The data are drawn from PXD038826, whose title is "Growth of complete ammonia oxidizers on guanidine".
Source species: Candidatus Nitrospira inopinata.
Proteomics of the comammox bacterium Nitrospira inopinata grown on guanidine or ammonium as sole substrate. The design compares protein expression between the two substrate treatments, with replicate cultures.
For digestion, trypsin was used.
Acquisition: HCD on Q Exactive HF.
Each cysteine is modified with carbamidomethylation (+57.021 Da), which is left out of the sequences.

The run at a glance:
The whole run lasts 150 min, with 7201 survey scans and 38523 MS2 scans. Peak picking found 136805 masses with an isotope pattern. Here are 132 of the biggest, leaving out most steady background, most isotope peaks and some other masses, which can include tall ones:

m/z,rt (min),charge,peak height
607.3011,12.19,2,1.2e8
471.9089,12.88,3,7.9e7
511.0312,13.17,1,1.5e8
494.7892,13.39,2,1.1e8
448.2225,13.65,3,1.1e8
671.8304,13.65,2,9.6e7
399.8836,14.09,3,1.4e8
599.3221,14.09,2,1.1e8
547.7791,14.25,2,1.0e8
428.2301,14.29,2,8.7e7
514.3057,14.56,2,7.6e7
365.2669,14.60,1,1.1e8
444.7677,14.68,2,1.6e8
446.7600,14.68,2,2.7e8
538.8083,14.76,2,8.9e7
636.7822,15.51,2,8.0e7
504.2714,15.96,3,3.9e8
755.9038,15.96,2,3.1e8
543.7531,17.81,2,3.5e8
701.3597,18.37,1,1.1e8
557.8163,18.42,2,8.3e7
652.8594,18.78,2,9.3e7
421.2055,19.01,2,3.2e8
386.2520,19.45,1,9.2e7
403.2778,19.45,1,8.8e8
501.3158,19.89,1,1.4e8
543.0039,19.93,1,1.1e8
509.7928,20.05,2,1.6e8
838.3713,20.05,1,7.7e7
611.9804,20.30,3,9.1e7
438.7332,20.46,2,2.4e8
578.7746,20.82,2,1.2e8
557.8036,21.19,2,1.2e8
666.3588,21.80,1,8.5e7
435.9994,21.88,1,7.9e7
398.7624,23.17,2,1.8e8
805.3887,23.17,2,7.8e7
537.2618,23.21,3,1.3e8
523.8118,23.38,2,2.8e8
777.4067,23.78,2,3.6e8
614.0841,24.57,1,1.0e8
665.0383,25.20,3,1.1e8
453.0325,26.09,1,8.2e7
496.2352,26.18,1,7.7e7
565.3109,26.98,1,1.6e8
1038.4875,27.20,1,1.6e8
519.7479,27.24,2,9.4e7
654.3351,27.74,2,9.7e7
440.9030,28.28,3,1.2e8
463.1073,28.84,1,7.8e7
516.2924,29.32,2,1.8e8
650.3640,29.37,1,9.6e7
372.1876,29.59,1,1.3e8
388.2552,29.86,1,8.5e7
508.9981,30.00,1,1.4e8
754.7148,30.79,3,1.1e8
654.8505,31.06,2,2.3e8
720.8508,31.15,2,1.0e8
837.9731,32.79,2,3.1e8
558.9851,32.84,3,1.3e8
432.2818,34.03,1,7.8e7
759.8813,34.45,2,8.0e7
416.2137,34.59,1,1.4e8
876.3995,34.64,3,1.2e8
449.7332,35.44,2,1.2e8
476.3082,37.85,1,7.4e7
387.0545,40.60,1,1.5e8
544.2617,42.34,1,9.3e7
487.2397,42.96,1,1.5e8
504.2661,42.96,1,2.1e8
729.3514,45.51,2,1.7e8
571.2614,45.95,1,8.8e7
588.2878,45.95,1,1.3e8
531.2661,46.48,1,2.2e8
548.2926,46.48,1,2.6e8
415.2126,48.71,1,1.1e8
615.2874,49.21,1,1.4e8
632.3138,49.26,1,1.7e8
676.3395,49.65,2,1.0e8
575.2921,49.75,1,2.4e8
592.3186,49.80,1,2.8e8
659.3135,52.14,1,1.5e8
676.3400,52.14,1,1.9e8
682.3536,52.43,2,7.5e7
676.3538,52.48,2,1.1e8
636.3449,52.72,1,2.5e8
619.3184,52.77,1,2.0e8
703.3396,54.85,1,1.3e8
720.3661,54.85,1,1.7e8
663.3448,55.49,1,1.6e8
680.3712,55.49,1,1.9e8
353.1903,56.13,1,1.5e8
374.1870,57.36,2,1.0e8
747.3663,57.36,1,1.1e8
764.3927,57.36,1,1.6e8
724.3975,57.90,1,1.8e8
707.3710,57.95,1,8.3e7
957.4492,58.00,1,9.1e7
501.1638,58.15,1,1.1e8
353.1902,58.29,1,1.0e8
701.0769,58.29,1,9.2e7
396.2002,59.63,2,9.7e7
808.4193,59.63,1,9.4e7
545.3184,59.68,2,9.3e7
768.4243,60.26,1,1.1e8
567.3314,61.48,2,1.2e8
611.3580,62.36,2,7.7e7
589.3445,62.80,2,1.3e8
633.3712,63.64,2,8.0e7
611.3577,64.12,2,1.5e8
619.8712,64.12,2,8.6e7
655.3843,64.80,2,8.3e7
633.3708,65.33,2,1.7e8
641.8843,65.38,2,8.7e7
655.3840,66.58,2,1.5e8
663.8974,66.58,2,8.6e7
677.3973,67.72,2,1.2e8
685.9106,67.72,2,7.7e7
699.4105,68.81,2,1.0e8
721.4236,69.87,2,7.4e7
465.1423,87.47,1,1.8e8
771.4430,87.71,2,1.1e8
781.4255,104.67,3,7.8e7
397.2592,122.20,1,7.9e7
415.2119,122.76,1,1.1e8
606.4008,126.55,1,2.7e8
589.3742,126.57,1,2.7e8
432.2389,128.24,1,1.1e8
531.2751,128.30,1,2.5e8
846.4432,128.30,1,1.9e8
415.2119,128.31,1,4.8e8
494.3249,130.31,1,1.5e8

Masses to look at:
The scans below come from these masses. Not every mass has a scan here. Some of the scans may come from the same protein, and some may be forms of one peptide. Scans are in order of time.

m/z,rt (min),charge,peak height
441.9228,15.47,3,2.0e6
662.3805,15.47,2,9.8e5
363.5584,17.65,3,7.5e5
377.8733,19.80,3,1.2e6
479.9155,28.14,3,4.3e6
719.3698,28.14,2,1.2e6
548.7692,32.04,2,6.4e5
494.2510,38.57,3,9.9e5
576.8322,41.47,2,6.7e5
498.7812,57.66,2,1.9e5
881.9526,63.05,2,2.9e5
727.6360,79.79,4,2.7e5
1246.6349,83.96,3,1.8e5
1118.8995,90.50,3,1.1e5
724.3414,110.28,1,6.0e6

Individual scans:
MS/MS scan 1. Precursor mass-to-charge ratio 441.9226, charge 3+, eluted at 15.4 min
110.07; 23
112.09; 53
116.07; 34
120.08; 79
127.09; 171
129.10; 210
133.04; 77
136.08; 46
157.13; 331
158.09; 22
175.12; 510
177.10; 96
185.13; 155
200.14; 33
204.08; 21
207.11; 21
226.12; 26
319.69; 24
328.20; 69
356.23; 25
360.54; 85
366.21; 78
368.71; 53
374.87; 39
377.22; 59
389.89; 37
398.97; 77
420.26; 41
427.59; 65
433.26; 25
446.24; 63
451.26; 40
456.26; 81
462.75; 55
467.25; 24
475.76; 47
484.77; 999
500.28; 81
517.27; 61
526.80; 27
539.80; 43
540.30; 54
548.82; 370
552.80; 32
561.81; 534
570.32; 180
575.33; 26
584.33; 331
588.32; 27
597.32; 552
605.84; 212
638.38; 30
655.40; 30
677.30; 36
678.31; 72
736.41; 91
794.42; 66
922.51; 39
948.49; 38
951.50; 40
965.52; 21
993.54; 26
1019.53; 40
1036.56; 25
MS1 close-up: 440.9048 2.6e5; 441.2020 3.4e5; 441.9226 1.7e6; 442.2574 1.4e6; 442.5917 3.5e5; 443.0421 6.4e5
Candidates:
- LAK(+43.01)GGTPRPLDR (90%)
Protein: Aminoglycoside phosphotransferase domain-containing protein (NITINOP_0554, A0A0S4KQU2, Candidatus Nitrospira)
Annotation:
y9++	484.77
y11-NH3++	597.32
y10-NH3++	561.81
y1	175.12
a2	157.13
y11++	605.84
y10++	570.32
b2	185.13
y6-NH3	736.41
y8++	456.26
y4	500.28
y6++	377.22
immonium R-NH3	112.09
y6-NH3++	368.71
y9-H2O++	475.76
y9-NH3	951.50
y5-H2O	638.38
b3	356.23
y5-H2O++	319.69
y1-NH3	158.09

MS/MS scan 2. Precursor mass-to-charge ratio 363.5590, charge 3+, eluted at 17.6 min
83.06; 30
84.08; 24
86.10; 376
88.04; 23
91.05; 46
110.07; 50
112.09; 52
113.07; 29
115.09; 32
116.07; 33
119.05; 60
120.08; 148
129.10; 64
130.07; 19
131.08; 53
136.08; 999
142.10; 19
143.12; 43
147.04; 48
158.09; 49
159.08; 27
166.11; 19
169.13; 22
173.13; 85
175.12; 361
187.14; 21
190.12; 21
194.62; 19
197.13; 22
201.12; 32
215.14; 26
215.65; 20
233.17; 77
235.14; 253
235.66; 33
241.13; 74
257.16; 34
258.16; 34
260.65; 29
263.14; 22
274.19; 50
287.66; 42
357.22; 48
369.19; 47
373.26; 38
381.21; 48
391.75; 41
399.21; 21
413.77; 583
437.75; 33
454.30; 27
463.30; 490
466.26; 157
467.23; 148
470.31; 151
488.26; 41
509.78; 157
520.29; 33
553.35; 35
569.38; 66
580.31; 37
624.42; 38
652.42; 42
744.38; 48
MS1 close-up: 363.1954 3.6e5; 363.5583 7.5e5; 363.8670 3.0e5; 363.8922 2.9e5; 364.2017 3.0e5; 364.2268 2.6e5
Candidates:
- YVTRVPVVR (99%)
Protein: CBS domain-containing protein (NITINOP_0566, A0A0S4KT14, Candidatus Nitrospira)
Annotation:
immonium Y	136.08
y7++	413.77
y8++	463.30
y1	175.12
a2	235.14
y4	470.31
internal VT-CO	173.13
y5	569.38
immonium R-NH3	112.09
y2	274.19
y1-NH3	158.09
internal VTR	357.22
y3	373.26
internal TR	258.16
y2-NH3	257.16
y4++	235.66
b4	520.29
internal VT	201.12
b4++	260.65
y8-H2O++	454.30
internal VP-CO	169.13
internal VP	197.13
b2	263.14

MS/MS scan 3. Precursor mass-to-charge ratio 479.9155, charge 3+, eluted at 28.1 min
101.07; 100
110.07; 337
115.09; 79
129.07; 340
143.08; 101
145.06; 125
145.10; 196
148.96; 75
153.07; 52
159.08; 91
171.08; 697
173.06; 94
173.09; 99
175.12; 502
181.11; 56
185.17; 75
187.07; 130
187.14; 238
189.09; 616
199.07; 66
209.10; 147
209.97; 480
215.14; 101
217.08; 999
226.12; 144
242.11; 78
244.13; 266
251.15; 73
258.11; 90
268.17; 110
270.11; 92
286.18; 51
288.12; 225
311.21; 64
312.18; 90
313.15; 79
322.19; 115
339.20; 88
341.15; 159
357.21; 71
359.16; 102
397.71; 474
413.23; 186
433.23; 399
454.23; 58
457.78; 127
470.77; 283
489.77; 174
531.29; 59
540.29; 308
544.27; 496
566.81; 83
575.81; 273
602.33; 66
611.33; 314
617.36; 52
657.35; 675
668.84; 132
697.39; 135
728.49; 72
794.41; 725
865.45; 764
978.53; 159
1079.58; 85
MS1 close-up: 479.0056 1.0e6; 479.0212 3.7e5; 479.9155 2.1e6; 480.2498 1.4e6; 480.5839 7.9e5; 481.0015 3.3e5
Candidates:
- TDAATIAHLMTHR (99%)
Protein: CBS domain-containing protein (NITINOP_0566, A0A0S4KT14, Candidatus Nitrospira)
Annotation:
b2	217.08
y7	865.45
y6	794.41
y5	657.35
a2	189.09
y1	175.12
y4	544.27
y6++	397.71
y7++	433.23
immonium H	110.07
y11++	611.33
y9++	540.29
y10++	575.81
internal AAT	244.13
internal TI-CO	187.14
b3	288.12
internal AT-CO	145.10
y3	413.23
y8++	489.77
y8	978.53
b4-H2O	341.15
internal AH	209.10
internal AAT-H2O	226.12
y12++	668.84
internal DA	187.07
internal IAH	322.19
internal ATI-H2O	268.17
b4	359.16
internal AA	143.08
internal TI	215.14
internal AT	173.09
b3-H2O	270.11
internal DA-CO	159.08
y2	312.18
internal DAA	258.11
y9	1079.58
y10-H2O++	566.81
internal AA-CO	115.09
internal HL	251.15
internal AATI	357.21
b2-H2O	199.07
y11-H2O++	602.33
y9-H2O++	531.29
internal AH-CO	181.11
internal ATI	286.18

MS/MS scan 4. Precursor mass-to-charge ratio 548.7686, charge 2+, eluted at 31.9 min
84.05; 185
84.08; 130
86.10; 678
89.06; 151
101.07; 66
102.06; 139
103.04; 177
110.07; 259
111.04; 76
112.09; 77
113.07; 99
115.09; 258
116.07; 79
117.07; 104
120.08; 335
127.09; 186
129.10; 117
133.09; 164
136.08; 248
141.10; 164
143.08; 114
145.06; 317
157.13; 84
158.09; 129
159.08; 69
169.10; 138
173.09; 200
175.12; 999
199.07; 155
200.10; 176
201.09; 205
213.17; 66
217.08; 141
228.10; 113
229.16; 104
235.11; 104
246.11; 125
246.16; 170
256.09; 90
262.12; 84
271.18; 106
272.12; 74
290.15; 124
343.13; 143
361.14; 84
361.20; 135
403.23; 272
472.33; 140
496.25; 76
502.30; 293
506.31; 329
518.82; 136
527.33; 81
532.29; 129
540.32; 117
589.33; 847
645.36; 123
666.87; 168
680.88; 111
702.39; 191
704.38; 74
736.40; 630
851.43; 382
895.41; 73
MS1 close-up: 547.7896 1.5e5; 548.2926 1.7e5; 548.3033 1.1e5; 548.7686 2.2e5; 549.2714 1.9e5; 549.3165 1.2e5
Candidates:
- SGTDFSVLDR (99%)
Protein: Aminoglycoside phosphotransferase domain-containing protein (NITINOP_0554, A0A0S4KQU2, Candidatus Nitrospira)
Annotation:
y1	175.12
y5	589.33
immonium L/I	86.10
y6	736.40
y7	851.43
immonium F	120.08
b2	145.06
y4	502.30
y3	403.23
internal TD-H2O	199.07
b4-H2O	343.13
internal TD	217.08
y1-NH3	158.09
b3	246.11
y2	290.15
b3-H2O	228.10
internal FS	235.11
a2	117.07
b4	361.14
immonium R-NH3	112.09
y9-H2O++	496.25
internal GT	159.08

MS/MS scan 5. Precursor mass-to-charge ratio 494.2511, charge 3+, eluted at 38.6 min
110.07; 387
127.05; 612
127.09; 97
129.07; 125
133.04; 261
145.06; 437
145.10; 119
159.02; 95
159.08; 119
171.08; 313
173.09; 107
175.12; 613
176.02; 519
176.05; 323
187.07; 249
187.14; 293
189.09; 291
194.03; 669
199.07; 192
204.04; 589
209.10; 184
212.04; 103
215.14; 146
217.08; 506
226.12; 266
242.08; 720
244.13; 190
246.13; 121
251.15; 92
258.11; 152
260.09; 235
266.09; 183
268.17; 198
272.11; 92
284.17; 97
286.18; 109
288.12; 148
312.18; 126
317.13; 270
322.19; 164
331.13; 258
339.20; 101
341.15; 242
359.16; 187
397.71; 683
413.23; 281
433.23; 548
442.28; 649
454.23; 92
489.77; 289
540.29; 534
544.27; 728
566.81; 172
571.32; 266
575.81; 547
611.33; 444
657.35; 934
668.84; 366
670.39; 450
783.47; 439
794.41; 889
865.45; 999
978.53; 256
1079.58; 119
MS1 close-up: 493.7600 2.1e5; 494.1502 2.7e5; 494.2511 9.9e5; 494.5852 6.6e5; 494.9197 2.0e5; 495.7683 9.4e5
Against scan 3, this peptide measures about 43.01 Da heavier. Recurring here: that scan's y7++, y8, y8++, y9, y9++, y10++, y11++ and y12++. Shifted by that mass: scan 3's b2 to 260.09, b3 to 331.13.
Candidates:
- (+43.01)-TDAATIAHLMTHR (85%)
Protein: CBS domain-containing protein (NITINOP_0566, A0A0S4KT14, Candidatus Nitrospira)
Annotation:
y7	865.45
y5	657.35
y6	794.41
y4	544.27
b2-H2O	242.08
y6++	397.71
y1	175.12
y7++	433.23
y10++	575.81
y9++	540.29
y11++	611.33
b1	145.06
immonium H	110.07
y12++	668.84
internal TI-CO	187.14
y8++	489.77
y3	413.23
internal AAT-H2O	226.12
b3	331.13
y8	978.53
internal DA	187.07
b2	260.09
internal ATI-H2O	268.17
internal AAT	244.13
internal DAAT	359.16
internal AH	209.10
y10-H2O++	566.81
internal IAH	322.19
internal DAA	258.11
internal TI	215.14
y2	312.18
internal AT-CO	145.10
y9	1079.58
internal DA-CO	159.08
internal ATI	286.18
internal AT	173.09
internal HL	251.15

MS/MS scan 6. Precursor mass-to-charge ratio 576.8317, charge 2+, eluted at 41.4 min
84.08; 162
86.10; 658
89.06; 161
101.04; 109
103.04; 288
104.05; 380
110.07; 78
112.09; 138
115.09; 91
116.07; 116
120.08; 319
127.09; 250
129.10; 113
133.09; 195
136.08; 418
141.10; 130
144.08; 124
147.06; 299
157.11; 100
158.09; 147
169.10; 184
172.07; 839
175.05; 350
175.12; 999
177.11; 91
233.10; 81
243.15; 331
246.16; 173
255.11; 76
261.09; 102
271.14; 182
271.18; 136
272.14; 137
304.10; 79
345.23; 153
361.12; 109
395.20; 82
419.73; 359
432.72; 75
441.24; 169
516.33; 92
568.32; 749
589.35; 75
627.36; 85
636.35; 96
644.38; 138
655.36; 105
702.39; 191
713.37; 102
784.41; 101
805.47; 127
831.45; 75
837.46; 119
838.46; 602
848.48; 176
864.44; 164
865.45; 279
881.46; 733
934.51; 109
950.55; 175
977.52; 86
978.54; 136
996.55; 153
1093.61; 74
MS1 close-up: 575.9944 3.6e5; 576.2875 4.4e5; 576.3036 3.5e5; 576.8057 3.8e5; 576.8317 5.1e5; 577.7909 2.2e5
Candidates:
- RDLLFGYLR (99%)
Protein: CBS domain-containing protein (NITINOP_0566, A0A0S4KT14, Candidatus Nitrospira)
Annotation:
y1	175.12
precursor-NH3++	568.32
immonium L/I	86.10
immonium Y	136.08
immonium F	120.08
b7	865.45
b6	702.39
a8	950.55
y8	996.55
y1-NH3	158.09
immonium R-NH3	112.09
b2	272.14
b8	978.54
y2-NH3	271.18
a7	837.46
y5	655.36
y1-H2O	157.11
b5-H2O	627.36
b2-NH3	255.11

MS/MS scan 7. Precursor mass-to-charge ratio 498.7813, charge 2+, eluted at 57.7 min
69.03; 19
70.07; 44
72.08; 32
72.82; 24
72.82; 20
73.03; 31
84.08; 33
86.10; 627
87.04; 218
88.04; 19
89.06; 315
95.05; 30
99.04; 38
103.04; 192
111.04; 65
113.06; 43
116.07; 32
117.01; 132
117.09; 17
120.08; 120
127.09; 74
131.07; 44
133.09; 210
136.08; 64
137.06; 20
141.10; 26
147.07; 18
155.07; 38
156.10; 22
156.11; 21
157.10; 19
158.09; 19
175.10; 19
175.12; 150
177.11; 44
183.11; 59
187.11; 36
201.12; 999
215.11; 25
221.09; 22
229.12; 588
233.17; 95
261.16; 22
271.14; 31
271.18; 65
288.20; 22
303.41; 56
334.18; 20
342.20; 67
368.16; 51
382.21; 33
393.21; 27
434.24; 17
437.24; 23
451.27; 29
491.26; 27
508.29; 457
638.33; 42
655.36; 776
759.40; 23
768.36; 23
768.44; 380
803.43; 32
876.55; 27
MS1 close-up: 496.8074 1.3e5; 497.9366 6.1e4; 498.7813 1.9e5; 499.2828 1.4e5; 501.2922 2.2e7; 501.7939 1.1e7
Candidates:
- DLLFGYLR (99%)
Protein: CBS domain-containing protein (NITINOP_0566, A0A0S4KT14, Candidatus Nitrospira)
Annotation:
a2	201.12
y5	655.36
immonium L/I	86.10
b2	229.12
y4	508.29
y6	768.44
y1	175.12
immonium F	120.08
internal LF-CO	233.17
b3	342.20
y2-NH3	271.18
immonium Y	136.08
internal FGY	368.16
y5-NH3	638.33
y3	451.27
y4-NH3	491.26
internal GY	221.09
internal LF	261.16
y2	288.20
internal GYL	334.18
a1	88.04
y1-NH3	158.09
y3-NH3	434.24

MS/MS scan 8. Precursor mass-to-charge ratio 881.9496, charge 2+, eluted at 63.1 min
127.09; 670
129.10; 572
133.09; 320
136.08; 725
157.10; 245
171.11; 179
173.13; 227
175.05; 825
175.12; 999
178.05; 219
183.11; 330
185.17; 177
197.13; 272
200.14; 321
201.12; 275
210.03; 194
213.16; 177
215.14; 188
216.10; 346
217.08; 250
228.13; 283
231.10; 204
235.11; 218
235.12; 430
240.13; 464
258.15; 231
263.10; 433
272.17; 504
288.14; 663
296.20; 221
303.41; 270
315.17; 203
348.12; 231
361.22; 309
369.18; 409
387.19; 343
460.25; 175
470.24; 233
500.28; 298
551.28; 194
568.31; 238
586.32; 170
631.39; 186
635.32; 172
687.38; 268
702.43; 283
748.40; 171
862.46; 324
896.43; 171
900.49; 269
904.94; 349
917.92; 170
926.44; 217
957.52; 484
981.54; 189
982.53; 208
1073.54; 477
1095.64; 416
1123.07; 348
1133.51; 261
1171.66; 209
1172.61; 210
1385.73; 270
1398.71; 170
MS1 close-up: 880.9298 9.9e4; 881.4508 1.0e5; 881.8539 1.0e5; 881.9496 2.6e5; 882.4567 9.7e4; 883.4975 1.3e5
Candidates: no reliable match

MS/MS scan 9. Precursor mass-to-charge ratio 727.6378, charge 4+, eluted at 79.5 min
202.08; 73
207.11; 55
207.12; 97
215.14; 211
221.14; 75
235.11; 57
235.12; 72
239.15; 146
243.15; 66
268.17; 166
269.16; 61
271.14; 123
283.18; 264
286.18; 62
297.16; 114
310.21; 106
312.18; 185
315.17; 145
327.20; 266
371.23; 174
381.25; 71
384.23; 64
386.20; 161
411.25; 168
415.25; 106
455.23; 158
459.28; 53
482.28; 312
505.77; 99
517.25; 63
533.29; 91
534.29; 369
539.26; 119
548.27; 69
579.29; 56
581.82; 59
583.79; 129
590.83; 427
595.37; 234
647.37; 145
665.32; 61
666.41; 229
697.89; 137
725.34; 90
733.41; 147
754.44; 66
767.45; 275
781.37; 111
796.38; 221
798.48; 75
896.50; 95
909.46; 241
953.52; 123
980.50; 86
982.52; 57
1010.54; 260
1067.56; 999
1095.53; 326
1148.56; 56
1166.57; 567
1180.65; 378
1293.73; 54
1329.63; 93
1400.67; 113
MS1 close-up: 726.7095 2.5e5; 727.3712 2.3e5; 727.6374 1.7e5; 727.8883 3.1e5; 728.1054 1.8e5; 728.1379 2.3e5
Candidates:
- (+43.01)-GTLAMAHAIADAYALTIIGGGETALAVHR (70%)
Protein: Phosphoglycerate kinase (pgk, A0A0S4L274, Candidatus Nitrospira), if the peptide is right
Annotation:
y11	1067.56
b12	1166.57
y12++	590.83
y12	1180.65
y11++	534.29
b11	1095.53
y4	482.28
y7	767.45
y10	1010.54
b9	909.46
y5	595.37
y6	666.41
b8	796.38
internal TL	215.14
y2	312.18
y3	411.25
internal TLA-H2O	268.17
b4	386.20
b9++	455.23
y13++	647.37
b3	315.17
y14++	697.89
b12++	583.79
y9	953.52
b11-H2O++	539.26
b3-H2O	297.16
b14	1400.67
y10++	505.77
y8	896.50
b13	1329.63
b7	725.34
b10	980.50
b2	202.08
b11++	548.27
y15++	754.44
y7++	384.23
b5	517.25
internal TLA	286.18
b13++	665.32
y12-H2O++	581.82
internal AY	235.11
b12-H2O	1148.56
internal AY-CO	207.11
y13	1293.73

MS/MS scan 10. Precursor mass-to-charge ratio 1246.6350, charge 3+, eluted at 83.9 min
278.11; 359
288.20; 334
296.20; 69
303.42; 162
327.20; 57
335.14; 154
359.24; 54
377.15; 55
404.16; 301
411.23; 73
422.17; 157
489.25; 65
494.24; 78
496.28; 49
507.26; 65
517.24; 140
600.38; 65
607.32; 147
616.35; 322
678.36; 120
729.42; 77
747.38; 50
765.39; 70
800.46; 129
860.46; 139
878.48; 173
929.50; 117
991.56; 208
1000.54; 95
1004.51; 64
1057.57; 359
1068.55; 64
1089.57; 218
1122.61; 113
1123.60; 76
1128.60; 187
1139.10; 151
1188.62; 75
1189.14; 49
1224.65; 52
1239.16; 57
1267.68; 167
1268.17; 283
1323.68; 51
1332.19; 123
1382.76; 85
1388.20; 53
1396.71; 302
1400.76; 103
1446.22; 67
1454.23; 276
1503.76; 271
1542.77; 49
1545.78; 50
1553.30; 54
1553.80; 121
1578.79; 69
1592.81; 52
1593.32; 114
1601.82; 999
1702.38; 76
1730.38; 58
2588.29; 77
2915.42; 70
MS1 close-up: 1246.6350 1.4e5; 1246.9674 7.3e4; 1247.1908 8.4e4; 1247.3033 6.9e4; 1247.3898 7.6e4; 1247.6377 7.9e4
Candidates:
- NYGSLPVVDEEGTVVGIVTEYDLLQAMIDGRDLR via the M+1 peak (99%)
Protein: CBS domain-containing protein (NITINOP_0566, A0A0S4KT14, Candidatus Nitrospira)
Annotation:
y29++	1601.82
b2	278.11
y2	288.20
y5	616.35
y25++	1396.71
b4-H2O	404.16
y23++ isotope	1268.17
y26++	1454.23
y27++	1503.76
y19++	1089.57
y23++	1267.68
b4	422.17
b3	335.14
y20++	1139.10
b5-H2O	517.24
y24++	1332.19
y28++ isotope	1553.80
y29-NH3++	1593.32
y12	1400.76
y12-H2O	1382.76
internal PVVD	411.23
internal PVV	296.20
y17++	1004.51
y32++	1730.38
y22++	1239.16
y28++	1553.30
y25-NH3++	1388.20
y29-H2O++	1592.81
y24-NH3++	1323.68

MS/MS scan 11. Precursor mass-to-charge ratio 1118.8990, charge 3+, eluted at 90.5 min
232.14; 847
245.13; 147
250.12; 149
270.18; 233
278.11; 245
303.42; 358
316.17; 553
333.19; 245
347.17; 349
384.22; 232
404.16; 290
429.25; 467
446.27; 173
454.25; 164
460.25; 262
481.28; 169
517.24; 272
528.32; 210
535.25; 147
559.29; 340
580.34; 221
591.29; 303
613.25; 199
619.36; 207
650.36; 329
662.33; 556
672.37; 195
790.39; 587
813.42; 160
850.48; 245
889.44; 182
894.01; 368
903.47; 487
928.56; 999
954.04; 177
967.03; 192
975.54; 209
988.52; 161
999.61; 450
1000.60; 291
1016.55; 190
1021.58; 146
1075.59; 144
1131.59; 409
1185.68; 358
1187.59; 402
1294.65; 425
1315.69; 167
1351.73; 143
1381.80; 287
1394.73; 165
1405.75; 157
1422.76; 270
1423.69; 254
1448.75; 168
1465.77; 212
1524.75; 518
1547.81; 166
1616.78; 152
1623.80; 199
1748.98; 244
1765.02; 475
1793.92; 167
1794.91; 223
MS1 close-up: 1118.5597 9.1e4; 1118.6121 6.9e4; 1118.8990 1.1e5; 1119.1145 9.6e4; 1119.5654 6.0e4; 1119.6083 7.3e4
Candidates:
- NYGSLPVVDEEGTVVGIVTEYDLLQAMIDGR via the M+2 peak (99%)
Protein: CBS domain-containing protein (NITINOP_0566, A0A0S4KT14, Candidatus Nitrospira)
Annotation:
y2	232.14
y7	790.39
y6	662.33
y13	1524.75
y8	903.47
y11	1294.65
y10	1131.59
y3	347.17
y5	591.29
b4-H2O	404.16
b5-H2O	517.24
y4	460.25
y12	1423.69
b2	278.11
internal VGI	270.18
y16 isotope	1794.91
y14	1623.80
y9	1016.55
y16	1793.92
b8-NH3	813.42
b16	1616.78
a2	250.12
b5	535.25

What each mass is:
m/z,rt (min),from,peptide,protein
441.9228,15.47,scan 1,LAK(+43.01)GGTPRPLDR,Aminoglycoside phosphotransferase domain-containing protein (A0A0S4KQU2)
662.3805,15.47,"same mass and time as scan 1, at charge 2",LAK(+43.01)GGTPRPLDR,Aminoglycoside phosphotransferase domain-containing protein (A0A0S4KQU2)
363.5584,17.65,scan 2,YVTRVPVVR,CBS domain-containing protein (A0A0S4KT14)
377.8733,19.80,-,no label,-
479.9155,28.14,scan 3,TDAATIAHLMTHR,CBS domain-containing protein (A0A0S4KT14)
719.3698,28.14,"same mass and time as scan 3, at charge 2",TDAATIAHLMTHR,CBS domain-containing protein (A0A0S4KT14)
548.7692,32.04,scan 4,SGTDFSVLDR,Aminoglycoside phosphotransferase domain-containing protein (A0A0S4KQU2)
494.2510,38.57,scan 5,(+43.01)-TDAATIAHLMTHR,CBS domain-containing protein (A0A0S4KT14)
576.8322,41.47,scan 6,RDLLFGYLR,CBS domain-containing protein (A0A0S4KT14)
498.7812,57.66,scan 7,DLLFGYLR,CBS domain-containing protein (A0A0S4KT14)
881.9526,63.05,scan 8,no label,-
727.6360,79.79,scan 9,(+43.01)-GTLAMAHAIADAYALTIIGGGETALAVHR (uncertain),"pgk, if the peptide is right"
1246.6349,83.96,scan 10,NYGSLPVVDEEGTVVGIVTEYDLLQAMIDGRDLR via the M+1 peak,CBS domain-containing protein (A0A0S4KT14)
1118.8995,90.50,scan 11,NYGSLPVVDEEGTVVGIVTEYDLLQAMIDGR via the M+2 peak,CBS domain-containing protein (A0A0S4KT14)
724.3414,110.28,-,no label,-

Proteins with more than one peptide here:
- Scans 1 and 4: 2 peptides of Aminoglycoside phosphotransferase domain-containing protein (NITINOP_0554, A0A0S4KQU2, Candidatus Nitrospira). These scans cover residues 138-149 and 243-252 of its 362 residues.
- Scans 2, 3, 5, 6, 7, 10 and 11: 6 peptides of CBS domain-containing protein (NITINOP_0566, A0A0S4KT14, Candidatus Nitrospira). These scans cover residues 33-79, 111-119 and 130-138 of its 144 residues.